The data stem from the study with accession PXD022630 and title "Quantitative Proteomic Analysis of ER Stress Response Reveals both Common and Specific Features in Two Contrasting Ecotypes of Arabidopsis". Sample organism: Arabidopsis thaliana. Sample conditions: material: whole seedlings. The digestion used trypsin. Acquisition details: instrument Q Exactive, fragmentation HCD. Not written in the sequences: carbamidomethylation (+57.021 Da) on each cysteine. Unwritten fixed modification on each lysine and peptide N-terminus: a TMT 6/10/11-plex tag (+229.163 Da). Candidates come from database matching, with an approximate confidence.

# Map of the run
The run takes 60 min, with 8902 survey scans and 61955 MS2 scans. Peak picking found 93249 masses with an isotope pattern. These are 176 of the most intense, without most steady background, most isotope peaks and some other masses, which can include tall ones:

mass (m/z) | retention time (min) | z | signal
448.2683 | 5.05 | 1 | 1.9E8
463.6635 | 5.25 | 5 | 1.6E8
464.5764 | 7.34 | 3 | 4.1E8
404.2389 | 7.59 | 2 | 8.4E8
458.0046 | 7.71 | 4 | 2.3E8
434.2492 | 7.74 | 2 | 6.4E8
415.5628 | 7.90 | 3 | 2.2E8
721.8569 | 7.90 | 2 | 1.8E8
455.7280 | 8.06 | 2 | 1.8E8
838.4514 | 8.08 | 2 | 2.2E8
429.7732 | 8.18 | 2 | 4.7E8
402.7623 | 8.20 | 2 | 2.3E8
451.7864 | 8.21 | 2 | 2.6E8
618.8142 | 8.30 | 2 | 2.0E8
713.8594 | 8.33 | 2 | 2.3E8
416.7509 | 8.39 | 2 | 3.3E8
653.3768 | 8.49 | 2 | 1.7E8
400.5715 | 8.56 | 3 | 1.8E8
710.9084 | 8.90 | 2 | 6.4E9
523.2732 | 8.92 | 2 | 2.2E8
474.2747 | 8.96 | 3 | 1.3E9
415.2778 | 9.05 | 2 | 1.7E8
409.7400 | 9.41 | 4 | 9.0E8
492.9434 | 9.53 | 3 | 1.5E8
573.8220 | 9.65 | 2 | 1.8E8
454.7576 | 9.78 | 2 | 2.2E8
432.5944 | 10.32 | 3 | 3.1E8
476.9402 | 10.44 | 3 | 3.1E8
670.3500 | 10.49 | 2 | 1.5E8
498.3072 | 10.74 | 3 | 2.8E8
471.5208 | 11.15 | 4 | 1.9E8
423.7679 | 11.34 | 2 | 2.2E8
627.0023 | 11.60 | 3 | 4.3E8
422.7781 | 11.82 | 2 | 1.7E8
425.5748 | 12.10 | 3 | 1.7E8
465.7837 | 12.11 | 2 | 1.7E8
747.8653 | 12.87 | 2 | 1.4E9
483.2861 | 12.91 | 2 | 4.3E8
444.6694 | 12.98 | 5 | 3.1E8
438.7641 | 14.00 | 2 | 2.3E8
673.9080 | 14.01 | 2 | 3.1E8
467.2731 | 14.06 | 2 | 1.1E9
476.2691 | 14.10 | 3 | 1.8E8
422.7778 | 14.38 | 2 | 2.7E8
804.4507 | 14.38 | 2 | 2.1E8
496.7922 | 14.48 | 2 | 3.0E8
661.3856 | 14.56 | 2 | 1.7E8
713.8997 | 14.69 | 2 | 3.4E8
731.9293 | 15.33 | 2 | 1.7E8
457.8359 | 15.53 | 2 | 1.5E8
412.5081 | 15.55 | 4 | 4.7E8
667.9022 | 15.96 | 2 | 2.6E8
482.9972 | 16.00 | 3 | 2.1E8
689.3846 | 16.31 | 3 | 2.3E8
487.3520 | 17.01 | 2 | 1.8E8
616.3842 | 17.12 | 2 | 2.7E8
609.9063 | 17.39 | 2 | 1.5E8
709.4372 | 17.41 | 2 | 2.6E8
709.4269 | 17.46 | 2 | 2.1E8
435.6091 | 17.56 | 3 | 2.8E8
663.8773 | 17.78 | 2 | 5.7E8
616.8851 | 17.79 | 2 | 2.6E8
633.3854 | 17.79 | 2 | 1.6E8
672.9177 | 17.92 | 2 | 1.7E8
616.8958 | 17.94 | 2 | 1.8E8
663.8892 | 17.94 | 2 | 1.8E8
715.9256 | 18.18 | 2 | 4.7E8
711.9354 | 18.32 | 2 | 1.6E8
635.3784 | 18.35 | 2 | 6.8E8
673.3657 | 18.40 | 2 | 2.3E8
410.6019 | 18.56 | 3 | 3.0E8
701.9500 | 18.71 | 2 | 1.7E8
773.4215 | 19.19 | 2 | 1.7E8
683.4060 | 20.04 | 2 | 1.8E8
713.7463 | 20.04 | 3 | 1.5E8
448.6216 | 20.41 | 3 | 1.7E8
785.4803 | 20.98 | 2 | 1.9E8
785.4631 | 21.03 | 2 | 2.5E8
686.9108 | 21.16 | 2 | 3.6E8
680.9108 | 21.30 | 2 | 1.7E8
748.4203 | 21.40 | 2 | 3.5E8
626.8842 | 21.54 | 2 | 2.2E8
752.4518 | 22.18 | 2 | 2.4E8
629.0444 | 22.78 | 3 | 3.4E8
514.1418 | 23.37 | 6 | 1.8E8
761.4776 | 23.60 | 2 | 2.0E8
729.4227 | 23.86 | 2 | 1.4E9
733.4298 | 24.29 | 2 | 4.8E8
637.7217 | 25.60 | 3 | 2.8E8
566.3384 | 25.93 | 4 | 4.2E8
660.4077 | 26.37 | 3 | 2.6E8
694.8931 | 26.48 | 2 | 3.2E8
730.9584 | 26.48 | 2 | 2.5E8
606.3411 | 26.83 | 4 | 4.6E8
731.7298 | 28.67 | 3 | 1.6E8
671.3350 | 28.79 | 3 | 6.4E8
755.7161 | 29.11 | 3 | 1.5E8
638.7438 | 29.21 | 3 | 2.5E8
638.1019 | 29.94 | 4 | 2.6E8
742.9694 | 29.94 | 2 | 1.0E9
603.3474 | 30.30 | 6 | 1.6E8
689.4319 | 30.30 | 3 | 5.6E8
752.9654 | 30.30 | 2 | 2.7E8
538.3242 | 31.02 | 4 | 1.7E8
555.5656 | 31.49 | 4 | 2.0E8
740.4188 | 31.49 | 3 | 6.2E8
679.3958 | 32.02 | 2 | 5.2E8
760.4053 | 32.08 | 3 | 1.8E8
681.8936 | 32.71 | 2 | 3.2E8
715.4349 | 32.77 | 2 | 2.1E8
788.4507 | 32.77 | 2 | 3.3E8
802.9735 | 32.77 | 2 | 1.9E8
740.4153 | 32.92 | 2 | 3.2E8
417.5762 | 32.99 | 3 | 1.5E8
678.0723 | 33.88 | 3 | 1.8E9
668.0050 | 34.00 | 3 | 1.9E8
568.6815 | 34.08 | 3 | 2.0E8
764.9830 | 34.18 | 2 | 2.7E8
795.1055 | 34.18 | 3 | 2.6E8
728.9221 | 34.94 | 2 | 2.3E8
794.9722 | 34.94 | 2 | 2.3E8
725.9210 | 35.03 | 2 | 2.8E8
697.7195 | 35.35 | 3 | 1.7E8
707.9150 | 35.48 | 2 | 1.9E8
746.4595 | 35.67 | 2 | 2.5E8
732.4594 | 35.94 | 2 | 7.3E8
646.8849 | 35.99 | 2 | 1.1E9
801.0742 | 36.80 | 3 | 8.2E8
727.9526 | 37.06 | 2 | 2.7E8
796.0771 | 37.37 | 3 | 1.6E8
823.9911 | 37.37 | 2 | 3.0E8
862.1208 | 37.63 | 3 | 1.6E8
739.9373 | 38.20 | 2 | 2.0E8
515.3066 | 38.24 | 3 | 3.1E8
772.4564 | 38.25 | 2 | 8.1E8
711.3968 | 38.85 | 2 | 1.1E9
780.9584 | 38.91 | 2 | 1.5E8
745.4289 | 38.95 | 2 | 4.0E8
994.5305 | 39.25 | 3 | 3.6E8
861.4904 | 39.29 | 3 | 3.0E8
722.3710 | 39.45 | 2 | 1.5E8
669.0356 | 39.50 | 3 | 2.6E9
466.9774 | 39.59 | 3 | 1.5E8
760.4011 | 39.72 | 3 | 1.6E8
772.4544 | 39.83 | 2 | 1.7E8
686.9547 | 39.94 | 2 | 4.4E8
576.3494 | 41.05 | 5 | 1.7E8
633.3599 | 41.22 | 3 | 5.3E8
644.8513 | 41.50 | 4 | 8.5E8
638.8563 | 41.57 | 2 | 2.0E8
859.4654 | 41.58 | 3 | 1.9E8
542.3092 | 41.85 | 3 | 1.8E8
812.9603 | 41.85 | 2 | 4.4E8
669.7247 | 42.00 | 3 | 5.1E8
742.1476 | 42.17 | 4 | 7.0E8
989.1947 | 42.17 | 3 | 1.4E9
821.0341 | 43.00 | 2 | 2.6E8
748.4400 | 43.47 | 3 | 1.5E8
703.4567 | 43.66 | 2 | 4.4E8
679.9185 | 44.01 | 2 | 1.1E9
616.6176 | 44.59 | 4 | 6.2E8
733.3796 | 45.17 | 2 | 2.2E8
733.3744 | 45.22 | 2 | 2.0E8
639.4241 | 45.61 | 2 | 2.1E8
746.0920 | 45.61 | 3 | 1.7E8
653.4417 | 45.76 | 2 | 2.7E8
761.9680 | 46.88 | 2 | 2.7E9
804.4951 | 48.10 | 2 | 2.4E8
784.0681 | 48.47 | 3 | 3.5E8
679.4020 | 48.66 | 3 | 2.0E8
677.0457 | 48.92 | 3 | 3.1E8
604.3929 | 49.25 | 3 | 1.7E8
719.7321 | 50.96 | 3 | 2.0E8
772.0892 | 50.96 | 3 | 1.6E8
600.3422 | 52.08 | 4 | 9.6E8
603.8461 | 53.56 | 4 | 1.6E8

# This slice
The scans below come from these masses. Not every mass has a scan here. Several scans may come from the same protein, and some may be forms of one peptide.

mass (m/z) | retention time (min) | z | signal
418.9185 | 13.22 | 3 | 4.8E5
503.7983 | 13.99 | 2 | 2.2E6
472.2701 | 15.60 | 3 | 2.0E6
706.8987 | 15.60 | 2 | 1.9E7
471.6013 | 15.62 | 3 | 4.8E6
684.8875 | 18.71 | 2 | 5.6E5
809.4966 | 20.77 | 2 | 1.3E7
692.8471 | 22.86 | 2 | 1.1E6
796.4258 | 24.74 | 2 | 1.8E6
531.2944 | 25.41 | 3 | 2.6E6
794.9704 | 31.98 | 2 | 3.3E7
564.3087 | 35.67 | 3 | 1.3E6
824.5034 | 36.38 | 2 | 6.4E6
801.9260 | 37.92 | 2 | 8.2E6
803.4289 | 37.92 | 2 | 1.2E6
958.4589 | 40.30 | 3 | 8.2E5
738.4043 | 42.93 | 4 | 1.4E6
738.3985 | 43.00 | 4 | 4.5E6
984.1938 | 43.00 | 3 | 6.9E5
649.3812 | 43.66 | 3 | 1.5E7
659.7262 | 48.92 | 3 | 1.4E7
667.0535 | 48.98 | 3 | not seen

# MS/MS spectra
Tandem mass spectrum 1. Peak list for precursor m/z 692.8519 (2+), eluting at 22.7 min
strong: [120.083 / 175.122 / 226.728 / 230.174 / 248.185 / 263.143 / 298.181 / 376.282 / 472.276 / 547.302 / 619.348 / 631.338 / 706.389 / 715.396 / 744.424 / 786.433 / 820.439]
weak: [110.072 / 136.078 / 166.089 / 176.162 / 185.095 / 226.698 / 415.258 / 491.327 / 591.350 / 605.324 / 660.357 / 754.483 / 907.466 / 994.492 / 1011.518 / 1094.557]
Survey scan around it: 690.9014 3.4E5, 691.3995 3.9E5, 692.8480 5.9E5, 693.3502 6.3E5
Assignment: GAGGFSNSSQPF
Conf.: 99%
From: Enoyl-CoA hydratase 2, peroxisomal (ECH2, Q8VYI3)
Peaks accounted for: 263.14: y2, 230.17: intact tag, 120.08: imm F, 706.39: b6, 472.28: b4, 619.35: b5, 820.44: b7, 994.49: b9, 591.35: a5, 907.47: b8, 166.09: y1, 415.26: b3

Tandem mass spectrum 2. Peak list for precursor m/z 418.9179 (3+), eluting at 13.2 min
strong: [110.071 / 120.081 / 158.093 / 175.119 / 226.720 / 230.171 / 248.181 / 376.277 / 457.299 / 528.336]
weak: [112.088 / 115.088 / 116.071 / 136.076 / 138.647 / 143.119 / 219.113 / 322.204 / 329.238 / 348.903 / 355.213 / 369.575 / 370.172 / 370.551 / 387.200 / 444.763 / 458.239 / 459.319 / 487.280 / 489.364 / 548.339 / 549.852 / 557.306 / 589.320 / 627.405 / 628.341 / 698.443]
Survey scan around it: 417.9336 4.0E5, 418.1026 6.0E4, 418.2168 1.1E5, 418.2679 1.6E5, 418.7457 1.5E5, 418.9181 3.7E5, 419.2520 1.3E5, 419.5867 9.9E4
Assignment: VQAVAVAPDR
Conf.: 90%
From: Metal-dependent protein hydrolase (MJC20.7, F4K000)
Peaks accounted for: 175.12: y1, 528.34: b3, 457.30: b2, 230.17: intact tag, 158.09: y1-NH3, 458.24: y4, 627.41: b4, 628.34: y6, 698.44: b5, 387.20: y3, 557.31: y5, 329.24: b1, 112.09: imm R-NH3, 370.17: y3-NH3

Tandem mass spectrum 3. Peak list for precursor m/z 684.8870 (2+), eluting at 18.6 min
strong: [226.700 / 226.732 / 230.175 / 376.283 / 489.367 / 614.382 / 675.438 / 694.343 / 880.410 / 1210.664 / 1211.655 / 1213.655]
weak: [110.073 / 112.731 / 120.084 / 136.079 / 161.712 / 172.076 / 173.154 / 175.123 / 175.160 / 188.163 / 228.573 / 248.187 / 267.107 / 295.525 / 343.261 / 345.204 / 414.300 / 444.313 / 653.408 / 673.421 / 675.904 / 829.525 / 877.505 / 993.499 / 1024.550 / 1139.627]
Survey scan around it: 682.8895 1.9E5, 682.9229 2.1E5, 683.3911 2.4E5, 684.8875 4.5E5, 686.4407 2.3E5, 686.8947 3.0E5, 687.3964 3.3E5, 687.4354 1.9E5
Assignment: DFSDGELK
Conf.: 90%
From: Ran-binding protein 1 homolog b (RANBP1B, Q8RWG8) (or a close relative)
Peaks accounted for: 230.18: intact tag, 376.28: y1, 675.44: y4, 694.34: b4, 489.37: y2, 880.41: b6, 345.20: b1, 1024.55: y7, 877.51: y6, 120.08: imm F, 993.50: b7

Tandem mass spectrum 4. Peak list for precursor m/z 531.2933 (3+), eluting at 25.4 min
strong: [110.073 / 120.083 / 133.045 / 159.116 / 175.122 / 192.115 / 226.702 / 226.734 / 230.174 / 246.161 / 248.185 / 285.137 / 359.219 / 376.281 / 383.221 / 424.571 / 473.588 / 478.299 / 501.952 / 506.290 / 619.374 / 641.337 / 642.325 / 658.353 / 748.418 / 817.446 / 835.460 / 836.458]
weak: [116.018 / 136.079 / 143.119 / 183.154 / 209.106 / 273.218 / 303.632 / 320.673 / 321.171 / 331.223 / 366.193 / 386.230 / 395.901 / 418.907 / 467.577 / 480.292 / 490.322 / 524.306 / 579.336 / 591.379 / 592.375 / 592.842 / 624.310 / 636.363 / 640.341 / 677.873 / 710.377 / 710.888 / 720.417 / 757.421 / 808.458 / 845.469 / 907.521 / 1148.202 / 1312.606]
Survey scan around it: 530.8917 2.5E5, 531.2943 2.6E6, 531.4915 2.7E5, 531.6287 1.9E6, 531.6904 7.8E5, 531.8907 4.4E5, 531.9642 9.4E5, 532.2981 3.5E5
Assignment: EFLESVQFHAR
Conf.: 99%
From: Metal-dependent protein hydrolase (MJC20.7, F4K000)
Peaks accounted for: 110.07: imm H, 506.29: b2, 748.42: b4, 359.22: b1, 120.08: imm F, 230.17: intact tag, 619.37: b3, 658.35: y5, 175.12: y1, 835.46: b5, 817.45: b5-H2O, 383.22: y3, 246.16: y2, 478.30: a2, 285.14: internal FH, 192.12: y3 2+, 366.19: y3-NH3, 321.17: y5-NH3 2+, 331.22: a1, 757.42: y6, 209.11: internal HA, 720.42: a4, 591.38: a3

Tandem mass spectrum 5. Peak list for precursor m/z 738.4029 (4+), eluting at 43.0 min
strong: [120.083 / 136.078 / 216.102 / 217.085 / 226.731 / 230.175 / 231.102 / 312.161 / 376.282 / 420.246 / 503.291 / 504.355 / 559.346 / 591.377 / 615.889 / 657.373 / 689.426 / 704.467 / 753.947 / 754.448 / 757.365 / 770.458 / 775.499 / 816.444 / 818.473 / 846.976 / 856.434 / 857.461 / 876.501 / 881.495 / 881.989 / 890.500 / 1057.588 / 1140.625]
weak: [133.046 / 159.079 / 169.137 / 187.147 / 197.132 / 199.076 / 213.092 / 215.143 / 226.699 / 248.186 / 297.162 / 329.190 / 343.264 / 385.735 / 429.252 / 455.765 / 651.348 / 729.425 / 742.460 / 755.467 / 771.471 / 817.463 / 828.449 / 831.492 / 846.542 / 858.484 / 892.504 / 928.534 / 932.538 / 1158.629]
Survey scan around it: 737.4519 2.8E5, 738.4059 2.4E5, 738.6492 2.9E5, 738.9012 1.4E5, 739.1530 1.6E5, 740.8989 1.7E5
Assignment: LCPGISAETITELTDCNAALSQK
Conf.: 99%
From: Pre-mRNA-processing factor 19 (AXX17_At2g29790, A0A178VVW7)
Peaks accounted for: 591.38: y3, 230.18: intact tag, 376.28: y1, 770.46: b5, 704.47: y4, 503.29: b2, 657.37: b4, 504.36: y2, 775.50: y5, 1140.63: b9-H2O, 1057.59: b8, 771.47: b5 isotope, 343.26: b1, 928.53: b7, 742.46: a5, 1158.63: b9, 846.54: y6, 329.19: internal LSQ, 133.05: imm C(cam)

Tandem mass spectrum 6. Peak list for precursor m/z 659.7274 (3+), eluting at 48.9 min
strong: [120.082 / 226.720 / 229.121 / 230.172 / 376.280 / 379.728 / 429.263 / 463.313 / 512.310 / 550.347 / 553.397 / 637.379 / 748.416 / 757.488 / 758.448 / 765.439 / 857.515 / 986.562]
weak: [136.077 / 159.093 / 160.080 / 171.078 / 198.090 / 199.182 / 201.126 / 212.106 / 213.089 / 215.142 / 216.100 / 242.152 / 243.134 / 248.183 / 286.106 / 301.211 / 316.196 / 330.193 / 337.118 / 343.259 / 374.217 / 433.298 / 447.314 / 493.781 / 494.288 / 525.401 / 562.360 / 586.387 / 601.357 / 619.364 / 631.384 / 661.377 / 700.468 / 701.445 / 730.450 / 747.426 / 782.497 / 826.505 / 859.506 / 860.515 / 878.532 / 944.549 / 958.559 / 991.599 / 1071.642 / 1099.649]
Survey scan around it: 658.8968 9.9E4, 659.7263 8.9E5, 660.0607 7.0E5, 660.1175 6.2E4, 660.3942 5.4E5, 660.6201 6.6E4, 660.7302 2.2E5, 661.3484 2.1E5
Assignment: APNFVVELIQSSSK
Conf.: 99%
From: Red chlorophyll catabolite reductase, chloroplastic (RCCR, Q8LDU4)
Peaks accounted for: 758.45: b5, 637.38: y4, 986.56: b7, 376.28: y1, 120.08: imm F, 230.17: intact tag, 765.44: y5, 550.35: y3, 463.31: y2, 512.31: b3, 857.52: b6, 229.12: internal VE, 748.42: y5-NH3, 1099.65: b8, 878.53: y6, 301.21: b1, 747.43: y5-H2O, 730.45: a5, 374.22: y5-H2O 2+, 958.56: a7, 619.36: y4-H2O, 198.09: internal QS-H2O, 242.15: internal IQ, 860.52: y6-H2O, 215.14: internal EL-CO, 201.13: internal VE-CO, 243.13: internal EL, 212.11: internal PN, 1071.64: a8, 216.10: internal QS, 601.36: y9-H2O 2+

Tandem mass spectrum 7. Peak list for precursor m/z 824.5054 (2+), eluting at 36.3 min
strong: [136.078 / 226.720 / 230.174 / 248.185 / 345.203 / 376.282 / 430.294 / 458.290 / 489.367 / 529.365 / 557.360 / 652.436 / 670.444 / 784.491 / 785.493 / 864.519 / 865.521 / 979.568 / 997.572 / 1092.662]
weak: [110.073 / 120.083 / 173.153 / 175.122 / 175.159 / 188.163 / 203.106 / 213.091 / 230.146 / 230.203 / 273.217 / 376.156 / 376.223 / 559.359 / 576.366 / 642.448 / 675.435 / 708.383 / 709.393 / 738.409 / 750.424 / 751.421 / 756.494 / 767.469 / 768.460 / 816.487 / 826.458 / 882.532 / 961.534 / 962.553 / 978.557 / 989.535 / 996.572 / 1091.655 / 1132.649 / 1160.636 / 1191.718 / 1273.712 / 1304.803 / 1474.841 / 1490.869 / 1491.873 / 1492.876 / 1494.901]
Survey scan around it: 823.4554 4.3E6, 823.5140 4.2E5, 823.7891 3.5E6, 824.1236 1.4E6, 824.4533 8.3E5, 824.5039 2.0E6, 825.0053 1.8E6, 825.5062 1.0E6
Assignment: DLVLNPDYLK
Conf.: 99%
From: Red chlorophyll catabolite reductase, chloroplastic (RCCR, Q8LDU4)
Peaks accounted for: 230.17: intact tag, 557.36: b3, 458.29: b2, 345.20: b1, 376.28: y1, 864.52: y5, 652.44: y3, 670.44: b4, 784.49: b5, 430.29: a2, 489.37: y2, 529.37: a3, 136.08: imm Y, 996.57: b7, 978.56: y6, 1091.66: y7, 642.45: a4, 756.49: a5, 767.47: y4, 213.09: internal PD, 376.16: internal PDY, 768.46: y4 isotope, 961.53: y6-NH3, 962.55: y6-NH3 isotope

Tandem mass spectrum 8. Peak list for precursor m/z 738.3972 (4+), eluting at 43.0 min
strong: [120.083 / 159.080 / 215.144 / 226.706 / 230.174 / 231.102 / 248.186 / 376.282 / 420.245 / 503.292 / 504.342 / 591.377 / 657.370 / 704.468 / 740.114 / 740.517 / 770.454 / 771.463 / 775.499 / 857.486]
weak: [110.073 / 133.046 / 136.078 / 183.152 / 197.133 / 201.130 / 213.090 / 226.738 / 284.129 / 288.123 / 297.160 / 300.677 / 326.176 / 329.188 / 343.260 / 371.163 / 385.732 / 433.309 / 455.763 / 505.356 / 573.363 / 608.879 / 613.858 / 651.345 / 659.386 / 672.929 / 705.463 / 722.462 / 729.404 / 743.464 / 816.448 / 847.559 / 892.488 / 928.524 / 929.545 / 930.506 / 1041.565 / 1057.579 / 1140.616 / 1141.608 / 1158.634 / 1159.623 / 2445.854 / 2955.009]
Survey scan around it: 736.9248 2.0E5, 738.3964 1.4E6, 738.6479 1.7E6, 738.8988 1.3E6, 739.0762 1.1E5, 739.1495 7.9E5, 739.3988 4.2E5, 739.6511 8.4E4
The same precursor as scan 5 and at about the same time. Recurring here: that scan's b7, b8, b9, y1, y2, y3, y4 and y5.
Assignment: LCPGISAETITELTDCNAALSQK
Conf.: 99%
From: Pre-mRNA-processing factor 19 (AXX17_At2g29790, A0A178VVW7)
Peaks accounted for: 591.38: y3, 376.28: y1, 230.17: intact tag, 503.29: b2, 657.37: b4, 704.47: y4, 770.45: b5, 504.34: y2, 775.50: y5, 857.49: b6, 705.46: y4 isotope, 573.36: y3-H2O, 1057.58: b8, 343.26: b1, 928.52: b7, 329.19: internal LSQ, 1159.62: b9 isotope, 288.12: internal SAE, 1140.62: b9-H2O, 133.05: imm C(cam), 1158.63: b9

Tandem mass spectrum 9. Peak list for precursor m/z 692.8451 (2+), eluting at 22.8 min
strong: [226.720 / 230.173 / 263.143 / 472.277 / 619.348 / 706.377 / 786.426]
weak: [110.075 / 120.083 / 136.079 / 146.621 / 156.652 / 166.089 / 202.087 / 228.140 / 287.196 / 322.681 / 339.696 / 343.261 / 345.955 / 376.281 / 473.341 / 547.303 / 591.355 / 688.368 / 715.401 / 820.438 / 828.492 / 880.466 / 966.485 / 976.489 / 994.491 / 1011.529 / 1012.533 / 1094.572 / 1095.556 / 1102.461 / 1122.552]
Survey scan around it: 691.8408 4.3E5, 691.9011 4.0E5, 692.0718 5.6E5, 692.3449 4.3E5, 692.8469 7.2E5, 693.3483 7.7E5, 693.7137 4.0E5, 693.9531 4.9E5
Same precursor as scan 1 and at about the same time. Recurring here: that scan's b4, b5, b6, b9, y1 and y2.
Assignment: GAGGFSNSSQPF
Conf.: 99%
From: Enoyl-CoA hydratase 2, peroxisomal (ECH2, Q8VYI3)
Peaks accounted for: 263.14: y2, 230.17: intact tag, 472.28: b4, 619.35: b5, 706.38: b6, 120.08: imm F, 591.36: a5, 688.37: b6-H2O, 166.09: y1, 202.09: internal SN, 994.49: b9, 966.49: a9, 1122.55: b10, 976.49: b9-H2O, 287.20: b1

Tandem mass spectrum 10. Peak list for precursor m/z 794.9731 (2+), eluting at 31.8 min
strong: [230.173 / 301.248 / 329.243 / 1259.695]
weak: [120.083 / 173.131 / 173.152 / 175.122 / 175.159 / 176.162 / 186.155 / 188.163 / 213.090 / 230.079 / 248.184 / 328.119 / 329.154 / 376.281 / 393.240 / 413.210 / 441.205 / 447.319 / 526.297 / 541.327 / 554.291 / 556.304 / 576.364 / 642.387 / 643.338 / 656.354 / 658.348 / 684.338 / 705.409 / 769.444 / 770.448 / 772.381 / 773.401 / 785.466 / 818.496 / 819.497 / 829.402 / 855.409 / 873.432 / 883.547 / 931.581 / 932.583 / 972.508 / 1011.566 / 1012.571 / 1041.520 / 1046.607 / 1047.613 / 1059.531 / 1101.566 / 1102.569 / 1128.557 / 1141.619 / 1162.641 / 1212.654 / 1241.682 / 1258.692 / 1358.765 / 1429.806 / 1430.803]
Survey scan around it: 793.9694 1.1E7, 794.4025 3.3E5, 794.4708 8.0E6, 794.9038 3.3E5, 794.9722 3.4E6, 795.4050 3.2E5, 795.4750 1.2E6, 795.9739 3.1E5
Assignment: VPDDLLEEAK via the M+2 peak
Conf.: 99%
From: Proteasome subunit alpha type-3 (PAG1, O23715)
Peaks accounted for: 230.17: intact tag, 1259.70: y9 isotope, 329.24: b1, 301.25: a1, 376.28: y1, 447.32: y2, 1258.69: y9, 656.35: b4, 576.36: y3, 932.58: y6 isotope, 705.41: y4, 328.12: internal PDD, 1047.61: y7 isotope, 541.33: b3, 931.58: y6, 819.50: y5 isotope, 818.50: y5, 441.21: internal PDDL, 1046.61: y7, 1012.57: b7 isotope, 770.45: b5 isotope, 769.44: b5, 1011.57: b7, 554.29: internal PDDLL

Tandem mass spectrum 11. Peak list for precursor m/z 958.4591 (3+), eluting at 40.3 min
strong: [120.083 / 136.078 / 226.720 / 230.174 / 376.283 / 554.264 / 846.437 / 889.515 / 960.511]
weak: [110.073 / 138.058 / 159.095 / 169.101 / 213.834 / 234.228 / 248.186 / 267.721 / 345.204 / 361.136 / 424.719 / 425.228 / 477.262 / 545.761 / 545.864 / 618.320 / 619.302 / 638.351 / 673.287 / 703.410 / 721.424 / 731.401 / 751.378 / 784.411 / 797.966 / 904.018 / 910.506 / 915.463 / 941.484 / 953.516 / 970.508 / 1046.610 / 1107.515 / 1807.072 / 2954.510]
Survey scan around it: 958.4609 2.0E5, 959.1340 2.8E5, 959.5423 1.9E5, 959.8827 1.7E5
Assignment: no peptide assigned

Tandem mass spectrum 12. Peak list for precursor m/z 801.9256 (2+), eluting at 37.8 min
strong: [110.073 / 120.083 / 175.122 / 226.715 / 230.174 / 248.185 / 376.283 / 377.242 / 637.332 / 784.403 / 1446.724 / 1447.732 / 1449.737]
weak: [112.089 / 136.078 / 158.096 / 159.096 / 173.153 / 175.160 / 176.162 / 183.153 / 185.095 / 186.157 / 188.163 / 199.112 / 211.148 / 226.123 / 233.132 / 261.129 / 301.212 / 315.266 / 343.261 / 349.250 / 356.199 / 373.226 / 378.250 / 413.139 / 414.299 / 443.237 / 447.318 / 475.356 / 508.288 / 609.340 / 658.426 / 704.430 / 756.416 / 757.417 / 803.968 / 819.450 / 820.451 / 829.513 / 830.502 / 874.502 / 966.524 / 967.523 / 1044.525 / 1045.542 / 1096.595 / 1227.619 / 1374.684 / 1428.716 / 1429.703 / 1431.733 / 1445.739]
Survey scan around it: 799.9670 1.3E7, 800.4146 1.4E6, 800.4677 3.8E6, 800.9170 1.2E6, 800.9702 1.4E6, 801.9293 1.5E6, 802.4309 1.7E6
Assignment: FMEFPYVSPTR
Conf.: 99%
From: Red chlorophyll catabolite reductase, chloroplastic (RCCR, Q8LDU4)
Peaks accounted for: 230.17: intact tag, 175.12: y1, 120.08: imm F, 784.40: b4, 637.33: b3, 377.24: b1, 136.08: imm Y, 820.45: y7 isotope, 508.29: b2, 819.45: y7, 356.20: y3-NH3, 349.25: a1, 966.52: y8, 158.10: y1-NH3, 609.34: a3, 756.42: a4, 373.23: y3, 443.24: y4-NH3, 112.09: imm R-NH3, 378.25: b1 isotope, 1044.53: b6

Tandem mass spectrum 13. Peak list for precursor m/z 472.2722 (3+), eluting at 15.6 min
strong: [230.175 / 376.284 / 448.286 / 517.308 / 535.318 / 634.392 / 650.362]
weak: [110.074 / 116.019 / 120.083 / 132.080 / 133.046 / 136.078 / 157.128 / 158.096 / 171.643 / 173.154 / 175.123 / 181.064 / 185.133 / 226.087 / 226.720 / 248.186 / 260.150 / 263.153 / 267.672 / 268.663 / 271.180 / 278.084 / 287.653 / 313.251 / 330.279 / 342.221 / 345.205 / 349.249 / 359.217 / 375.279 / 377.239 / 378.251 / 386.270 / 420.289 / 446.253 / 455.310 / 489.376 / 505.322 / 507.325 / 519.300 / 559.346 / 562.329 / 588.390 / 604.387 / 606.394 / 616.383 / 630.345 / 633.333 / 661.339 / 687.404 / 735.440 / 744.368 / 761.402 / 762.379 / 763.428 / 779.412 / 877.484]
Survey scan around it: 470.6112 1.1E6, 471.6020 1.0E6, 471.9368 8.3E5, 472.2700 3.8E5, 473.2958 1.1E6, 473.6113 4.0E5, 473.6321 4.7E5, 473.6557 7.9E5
Assignment: FASVENCK via the M+2 peak
Conf.: 99%
From: Ran-binding protein 1 homolog b (RANBP1B, Q8RWG8)
Peaks accounted for: 535.32: b3, 376.28: y1, 230.18: intact tag, 448.29: b2, 517.31: b3-H2O, 634.39: b4, 650.36: y3, 606.39: a4, 507.33: a3, 633.33: y3-NH3, 763.43: b5, 762.38: y4-NH3, 133.05: imm C(cam), 616.38: b4-H2O, 420.29: a2, 349.25: a1, 268.66: y2 2+, 120.08: imm F, 761.40: y4-H2O, 735.44: a5, 260.15: y2-NH3 2+, 877.48: b6, 779.41: y4

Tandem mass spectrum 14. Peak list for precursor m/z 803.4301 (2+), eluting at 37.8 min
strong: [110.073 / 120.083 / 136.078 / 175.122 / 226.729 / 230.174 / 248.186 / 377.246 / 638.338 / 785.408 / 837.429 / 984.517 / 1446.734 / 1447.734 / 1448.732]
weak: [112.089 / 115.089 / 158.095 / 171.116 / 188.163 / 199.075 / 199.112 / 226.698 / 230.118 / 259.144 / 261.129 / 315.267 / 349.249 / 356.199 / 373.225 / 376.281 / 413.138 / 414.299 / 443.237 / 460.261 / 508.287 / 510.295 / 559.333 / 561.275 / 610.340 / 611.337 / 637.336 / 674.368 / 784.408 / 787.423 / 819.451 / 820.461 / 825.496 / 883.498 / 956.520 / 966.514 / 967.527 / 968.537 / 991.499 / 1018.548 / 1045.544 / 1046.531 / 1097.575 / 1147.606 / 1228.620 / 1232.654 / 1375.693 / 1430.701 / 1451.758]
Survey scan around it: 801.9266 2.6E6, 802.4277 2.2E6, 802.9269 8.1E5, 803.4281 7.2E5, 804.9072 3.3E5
Assignment: FMEFPYVSPTR via the M+3 peak
Conf.: 99%
From: Red chlorophyll catabolite reductase, chloroplastic (RCCR, Q8LDU4)
Peaks accounted for: 230.17: intact tag, 136.08: imm Y, 175.12: y1, 120.08: imm F, 785.41: b4 isotope, 638.34: b3 isotope, 377.25: b1, 784.41: b4, 637.34: b3, 968.54: y8 2nd isotope, 820.46: y7 isotope, 967.53: y8 isotope, 356.20: y3-NH3, 443.24: y4-NH3, 508.29: b2, 349.25: a1, 819.45: y7, 373.23: y3, 460.26: y4, 158.10: y1-NH3, 112.09: imm R-NH3, 259.14: y2-NH3, 966.51: y8, 559.33: y5

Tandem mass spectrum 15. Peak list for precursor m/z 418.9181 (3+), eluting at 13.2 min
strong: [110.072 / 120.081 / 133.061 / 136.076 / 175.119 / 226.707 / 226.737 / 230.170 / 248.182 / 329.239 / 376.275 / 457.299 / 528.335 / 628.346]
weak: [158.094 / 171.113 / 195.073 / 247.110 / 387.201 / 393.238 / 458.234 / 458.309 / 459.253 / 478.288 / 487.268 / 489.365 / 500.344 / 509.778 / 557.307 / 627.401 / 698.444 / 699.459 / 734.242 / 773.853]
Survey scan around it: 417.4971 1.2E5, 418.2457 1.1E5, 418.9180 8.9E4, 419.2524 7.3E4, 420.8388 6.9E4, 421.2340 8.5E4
Same precursor as scan 2 and at about the same time. The peaks in common include scan 2's b3, b4, b5, y1, y3, y4, y5 and y6.
Assignment: VQAVAVAPDR
Conf.: 90%
From: Metal-dependent protein hydrolase (MJC20.7, F4K000)
Peaks accounted for: 175.12: y1, 230.17: intact tag, 528.34: b3, 457.30: b2, 628.35: y6, 329.24: b1, 627.40: b4, 387.20: y3, 158.09: y1-NH3, 698.44: b5, 500.34: a3, 699.46: b5 isotope, 458.23: y4, 557.31: y5, 458.31: b2 isotope

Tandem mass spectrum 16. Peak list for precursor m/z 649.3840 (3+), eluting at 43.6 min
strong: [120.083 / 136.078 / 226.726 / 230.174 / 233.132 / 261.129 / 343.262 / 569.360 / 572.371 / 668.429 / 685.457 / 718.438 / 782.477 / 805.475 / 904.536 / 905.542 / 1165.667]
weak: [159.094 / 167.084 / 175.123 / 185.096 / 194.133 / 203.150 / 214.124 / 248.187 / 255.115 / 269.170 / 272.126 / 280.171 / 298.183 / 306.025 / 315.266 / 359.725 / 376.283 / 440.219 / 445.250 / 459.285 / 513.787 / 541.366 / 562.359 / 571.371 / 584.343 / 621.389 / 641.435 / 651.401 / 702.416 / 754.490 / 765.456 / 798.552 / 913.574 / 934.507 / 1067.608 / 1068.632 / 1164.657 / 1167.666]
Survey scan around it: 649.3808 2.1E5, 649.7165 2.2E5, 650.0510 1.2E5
Assignment: LPEVNPYVSPSLFVR
Conf.: 99%
From: Red chlorophyll catabolite reductase, chloroplastic (RCCR, Q8LDU4)
Peaks accounted for: 782.48: b5, 569.36: b3, 343.26: b1, 233.13: internal PY-CO, 805.48: y7, 668.43: b4, 904.54: y8, 136.08: imm Y, 718.44: y6, 230.17: intact tag, 120.08: imm F, 261.13: internal PY, 175.12: y1, 315.27: a1, 1067.61: y9, 765.46: b5-NH3, 754.49: a5, 541.37: a3, 440.22: internal PEVN, 167.08: internal SP-H2O, 621.39: y5, 1164.66: y10, 214.12: internal VN, 298.18: internal PSL, 185.10: internal SP, 445.25: internal PSLF, 272.13: internal SPS, 280.17: internal PSL-H2O, 359.73: y6 2+

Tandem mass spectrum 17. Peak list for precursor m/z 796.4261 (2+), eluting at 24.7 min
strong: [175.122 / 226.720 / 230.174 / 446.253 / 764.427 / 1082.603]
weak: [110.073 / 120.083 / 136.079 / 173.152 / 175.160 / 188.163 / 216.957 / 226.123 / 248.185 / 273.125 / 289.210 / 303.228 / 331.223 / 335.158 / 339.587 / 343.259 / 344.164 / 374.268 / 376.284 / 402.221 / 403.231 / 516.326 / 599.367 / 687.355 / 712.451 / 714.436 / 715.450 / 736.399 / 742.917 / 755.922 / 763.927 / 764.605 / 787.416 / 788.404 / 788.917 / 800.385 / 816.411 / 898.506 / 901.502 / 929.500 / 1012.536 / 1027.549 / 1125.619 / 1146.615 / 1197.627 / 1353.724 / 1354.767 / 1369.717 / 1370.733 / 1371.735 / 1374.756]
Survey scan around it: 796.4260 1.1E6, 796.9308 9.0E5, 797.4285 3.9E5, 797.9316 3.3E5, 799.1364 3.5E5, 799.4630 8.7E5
Assignment: TDPSGEIM[Oxidation]ILDR
Conf.: 95%
From: Metal-dependent protein hydrolase (MJC20.7, F4K000)
Peaks accounted for: 764.43: precursor-CH4SO 2+, 446.25: b2, 1082.60: y10-CH4SO, 175.12: y1, 230.17: intact tag, 816.41: b6, 331.22: b1, 929.50: b7, 1012.54: b8-CH4SO, 901.50: a7, 1146.62: y10, 1353.72: b11-CH4SO, 303.23: a1, 712.45: y6-CH4SO, 1125.62: b9-CH4SO, 273.13: y2-NH3, 687.36: b5, 599.37: y5-CH4SO, 1197.63: y11-CH4SO, 788.40: a6, 898.51: y8-CH4SO, 787.42: precursor-H2O 2+, 403.23: y3, 516.33: y4

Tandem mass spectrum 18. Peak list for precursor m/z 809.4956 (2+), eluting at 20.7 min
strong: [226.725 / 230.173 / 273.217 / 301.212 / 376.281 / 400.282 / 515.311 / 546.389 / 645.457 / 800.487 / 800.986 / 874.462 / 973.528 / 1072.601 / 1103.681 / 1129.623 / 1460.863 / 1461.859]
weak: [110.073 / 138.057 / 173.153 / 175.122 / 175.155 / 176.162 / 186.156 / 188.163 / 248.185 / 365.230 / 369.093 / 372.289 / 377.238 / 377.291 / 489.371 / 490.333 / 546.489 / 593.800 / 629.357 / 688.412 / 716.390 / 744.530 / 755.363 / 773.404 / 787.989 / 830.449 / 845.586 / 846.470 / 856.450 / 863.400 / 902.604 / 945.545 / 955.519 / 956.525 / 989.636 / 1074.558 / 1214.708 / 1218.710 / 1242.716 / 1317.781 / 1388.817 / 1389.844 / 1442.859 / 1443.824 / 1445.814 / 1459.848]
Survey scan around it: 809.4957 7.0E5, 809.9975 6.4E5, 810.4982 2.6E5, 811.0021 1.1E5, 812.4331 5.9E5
Assignment: AVDNSGTVVGIK
Conf.: 99%
From: Proteasome subunit alpha type-3 (PAG1, O23715)
Peaks accounted for: 230.17: intact tag, 515.31: b3, 546.39: y3, 376.28: y1, 301.21: b1, 645.46: y4, 874.46: b7, 973.53: b8, 1103.68: y9, 400.28: b2, 800.99: precursor-NH3 2+, 273.22: a1, 1072.60: b9, 800.49: precursor-H2O 2+, 1129.62: b10, 489.37: y2, 629.36: b4, 1218.71: y10, 1242.72: b11, 902.60: y7, 372.29: a2, 846.47: a7, 744.53: y5, 989.64: y8, 1317.78: y11, 945.55: a8, 716.39: b5, 845.59: y6, 856.45: b7-H2O, 377.29: y1 isotope, 955.52: b8-H2O, 1214.71: a11

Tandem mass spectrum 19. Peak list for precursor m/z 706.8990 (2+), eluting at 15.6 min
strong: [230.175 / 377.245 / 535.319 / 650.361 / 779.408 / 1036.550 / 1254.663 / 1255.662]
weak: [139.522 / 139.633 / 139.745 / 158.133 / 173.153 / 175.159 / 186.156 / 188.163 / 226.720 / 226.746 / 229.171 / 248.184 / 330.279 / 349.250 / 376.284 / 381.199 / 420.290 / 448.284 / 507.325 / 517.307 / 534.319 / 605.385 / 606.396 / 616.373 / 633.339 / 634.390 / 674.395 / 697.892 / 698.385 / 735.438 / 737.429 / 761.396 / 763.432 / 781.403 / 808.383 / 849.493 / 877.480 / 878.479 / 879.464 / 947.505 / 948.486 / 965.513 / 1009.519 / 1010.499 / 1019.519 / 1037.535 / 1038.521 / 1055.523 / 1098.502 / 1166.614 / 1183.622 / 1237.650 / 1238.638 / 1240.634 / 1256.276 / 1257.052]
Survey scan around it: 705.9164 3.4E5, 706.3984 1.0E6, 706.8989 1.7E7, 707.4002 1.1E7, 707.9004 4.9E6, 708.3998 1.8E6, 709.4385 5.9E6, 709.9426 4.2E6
Assignment: FASVENCK
Conf.: 99%
From: Ran-binding protein 1 homolog b (RANBP1B, Q8RWG8)
Peaks accounted for: 230.18: intact tag, 535.32: b3, 377.25: b1, 1036.55: y7, 650.36: y3, 779.41: y4, 763.43: b5, 448.28: b2, 349.25: a1, 965.51: y6, 634.39: b4, 878.48: y5, 376.28: y1, 877.48: b6, 698.39: precursor-NH3 2+, 606.40: a4, 420.29: a2, 507.33: a3, 697.89: precursor-H2O 2+, 735.44: a5, 616.37: b4-H2O, 517.31: b3-H2O, 633.34: y3-NH3, 761.40: y4-H2O, 849.49: a6, 948.49: y6-NH3, 947.51: y6-H2O, 381.20: y4-H2O 2+

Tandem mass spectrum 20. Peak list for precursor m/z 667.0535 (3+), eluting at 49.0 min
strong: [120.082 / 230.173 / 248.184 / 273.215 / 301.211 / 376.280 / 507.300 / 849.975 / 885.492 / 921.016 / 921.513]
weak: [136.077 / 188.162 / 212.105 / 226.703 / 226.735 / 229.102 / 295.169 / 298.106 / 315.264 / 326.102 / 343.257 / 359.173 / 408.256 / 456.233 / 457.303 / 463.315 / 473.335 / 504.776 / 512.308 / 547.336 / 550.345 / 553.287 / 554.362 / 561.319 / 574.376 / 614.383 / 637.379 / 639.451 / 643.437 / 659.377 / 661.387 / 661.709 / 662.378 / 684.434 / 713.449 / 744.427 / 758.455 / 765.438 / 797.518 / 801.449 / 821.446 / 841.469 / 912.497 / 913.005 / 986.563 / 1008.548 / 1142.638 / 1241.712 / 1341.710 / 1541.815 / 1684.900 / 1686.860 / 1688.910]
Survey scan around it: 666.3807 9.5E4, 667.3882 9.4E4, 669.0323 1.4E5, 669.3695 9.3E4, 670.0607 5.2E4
Relative to scan 6, the neutral mass is about 21.98 Da heavier. The peaks in common include scan 6's b1, b3, b5, y1, y2, y3, y4 and y5. Shifted by that mass: scan 6's b7 to 1008.55.
Assignment: APNFVVELIQSSSK with a sodium ion in place of a proton (+21.982 Da) (unlocalised)
Conf.: 90%
From: Red chlorophyll catabolite reductase, chloroplastic (RCCR, Q8LDU4)
Peaks accounted for: 230.17: intact tag, 849.98: y13 2+, 301.21: b1, 120.08: imm F, 273.22: a1, 376.28: y1, 637.38: y4, 662.38: y10-NH3 2+, 659.38: b4, 1241.71: y9, 801.45: y12 2+, 359.17: internal PNF, 463.32: y2, 744.43: y11 2+, 550.35: y3, 1142.64: y8, 841.47: y13-NH3 2+, 512.31: b3, 765.44: y5, 758.46: b5, 1008.55: b7

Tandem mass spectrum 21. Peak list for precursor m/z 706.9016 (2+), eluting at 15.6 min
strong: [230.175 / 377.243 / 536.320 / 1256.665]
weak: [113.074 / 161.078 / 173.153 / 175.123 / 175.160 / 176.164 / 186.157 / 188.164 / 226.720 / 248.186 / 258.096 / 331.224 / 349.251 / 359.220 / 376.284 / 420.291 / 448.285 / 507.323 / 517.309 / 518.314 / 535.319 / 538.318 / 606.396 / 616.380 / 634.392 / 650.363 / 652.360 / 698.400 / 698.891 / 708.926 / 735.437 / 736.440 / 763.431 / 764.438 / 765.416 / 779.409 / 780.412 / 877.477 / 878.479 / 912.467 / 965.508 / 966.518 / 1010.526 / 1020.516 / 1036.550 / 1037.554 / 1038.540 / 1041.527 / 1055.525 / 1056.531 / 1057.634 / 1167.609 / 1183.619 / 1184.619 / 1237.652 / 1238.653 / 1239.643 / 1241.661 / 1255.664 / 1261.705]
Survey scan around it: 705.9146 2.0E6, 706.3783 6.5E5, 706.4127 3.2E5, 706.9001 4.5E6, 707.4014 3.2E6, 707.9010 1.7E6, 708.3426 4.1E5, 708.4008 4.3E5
Same precursor as scan 19 and at about the same time. Recurring here: that scan's b5, b6, y1, y3, y4, y5, y6 and y7.
Assignment: FASVENCK
Conf.: 99%
From: Ran-binding protein 1 homolog b (RANBP1B, Q8RWG8)
Peaks accounted for: 230.18: intact tag, 377.24: b1, 536.32: y2, 535.32: b3, 650.36: y3, 376.28: y1, 448.29: b2, 349.25: a1, 878.48: y5, 763.43: b5, 779.41: y4, 634.39: b4, 1036.55: y7, 965.51: y6, 606.40: a4, 420.29: a2, 518.31: y2-H2O, 877.48: b6, 517.31: b3-H2O, 507.32: a3, 616.38: b4-H2O, 735.44: a5

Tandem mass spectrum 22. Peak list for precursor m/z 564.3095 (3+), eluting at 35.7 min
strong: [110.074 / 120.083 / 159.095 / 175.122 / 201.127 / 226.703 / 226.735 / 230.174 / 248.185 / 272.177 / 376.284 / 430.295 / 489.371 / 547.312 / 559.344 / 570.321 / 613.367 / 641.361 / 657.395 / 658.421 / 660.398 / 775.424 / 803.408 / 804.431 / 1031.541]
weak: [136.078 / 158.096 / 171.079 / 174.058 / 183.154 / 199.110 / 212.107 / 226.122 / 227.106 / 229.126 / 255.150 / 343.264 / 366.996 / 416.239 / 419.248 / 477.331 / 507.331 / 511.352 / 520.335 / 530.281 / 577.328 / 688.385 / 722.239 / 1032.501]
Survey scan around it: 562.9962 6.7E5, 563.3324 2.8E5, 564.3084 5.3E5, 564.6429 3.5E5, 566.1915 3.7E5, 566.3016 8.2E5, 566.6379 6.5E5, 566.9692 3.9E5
Assignment: SIEEDLDLQFPR
Conf.: 99%
From: a variant or close relative of Red chlorophyll catabolite reductase, chloroplastic (RCCR, Q8LDU4)
Peaks accounted for: 803.41: b5, 120.08: imm F, 230.17: intact tag, 175.12: y1, 559.34: b3, 547.31: y4, 430.30: b2, 660.40: y5, 1031.54: b7, 775.42: y6, 272.18: y2, 419.25: y3, 688.39: b4, 255.15: y2-NH3, 530.28: y4-NH3, 158.10: y1-NH3

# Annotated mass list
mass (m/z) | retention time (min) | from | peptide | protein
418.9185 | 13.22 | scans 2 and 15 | VQAVAVAPDR | MJC20.7
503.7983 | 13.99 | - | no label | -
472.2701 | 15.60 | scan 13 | FASVENCK via the M+2 peak | RANBP1B
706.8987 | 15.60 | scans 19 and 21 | FASVENCK | RANBP1B
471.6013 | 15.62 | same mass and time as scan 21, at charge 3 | FASVENCK | RANBP1B
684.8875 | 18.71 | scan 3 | DFSDGELK | RANBP1B (or a close relative)
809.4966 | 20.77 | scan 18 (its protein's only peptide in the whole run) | AVDNSGTVVGIK | PAG1 (rests on one peptide)
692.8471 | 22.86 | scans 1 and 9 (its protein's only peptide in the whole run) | GAGGFSNSSQPF | ECH2 (rests on one peptide)
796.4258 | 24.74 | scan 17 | TDPSGEIM[Oxidation]ILDR | MJC20.7
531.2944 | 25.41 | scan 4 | EFLESVQFHAR | MJC20.7
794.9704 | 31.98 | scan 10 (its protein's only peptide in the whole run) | VPDDLLEEAK via the M+2 peak | PAG1 (rests on one peptide)
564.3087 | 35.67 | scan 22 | SIEEDLDLQFPR | a variant or close relative of RCCR
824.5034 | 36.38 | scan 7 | DLVLNPDYLK | RCCR
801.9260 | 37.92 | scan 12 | FMEFPYVSPTR | RCCR
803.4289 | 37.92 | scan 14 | FMEFPYVSPTR via the M+3 peak | RCCR
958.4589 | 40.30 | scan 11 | no label | -
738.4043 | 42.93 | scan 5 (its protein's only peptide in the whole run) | LCPGISAETITELTDCNAALSQK | Pre-mRNA-processing factor 19 (A0A178VVW7) (rests on one peptide)
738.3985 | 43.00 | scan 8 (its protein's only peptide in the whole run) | LCPGISAETITELTDCNAALSQK | Pre-mRNA-processing factor 19 (A0A178VVW7) (rests on one peptide)
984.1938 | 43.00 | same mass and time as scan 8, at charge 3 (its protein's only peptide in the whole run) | LCPGISAETITELTDCNAALSQK | Pre-mRNA-processing factor 19 (A0A178VVW7) (rests on one peptide)
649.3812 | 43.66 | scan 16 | LPEVNPYVSPSLFVR | RCCR
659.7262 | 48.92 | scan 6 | APNFVVELIQSSSK | RCCR
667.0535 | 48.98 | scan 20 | APNFVVELIQSSSK and a sodium ion in place of a proton (+21.982 Da), position not fixed by the fragments | RCCR

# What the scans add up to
- Scans 2, 4, 15 and 17: 3 peptides of Metal-dependent protein hydrolase (MJC20.7, F4K000). These scans cover residues 232-242, 261-272 and 308-317 of its 373 residues.
- Scans 3, 13, 19 and 21: 2 peptides of Ran-binding protein 1 homolog b (RANBP1B, Q8RWG8). These scans cover residues 127-134 and 142-149 of its 217 residues. 1 of the peptides could also come from a close relative.
- Scans 6, 7, 12, 14, 16, 20 and 22: 5 peptides of Red chlorophyll catabolite reductase, chloroplastic (RCCR, Q8LDU4) or of its close relatives.
- Scans 10 and 18: 2 peptides of Proteasome subunit alpha type-3 (PAG1, O23715). These scans cover residues 30-41 and 227-236 of its 249 residues.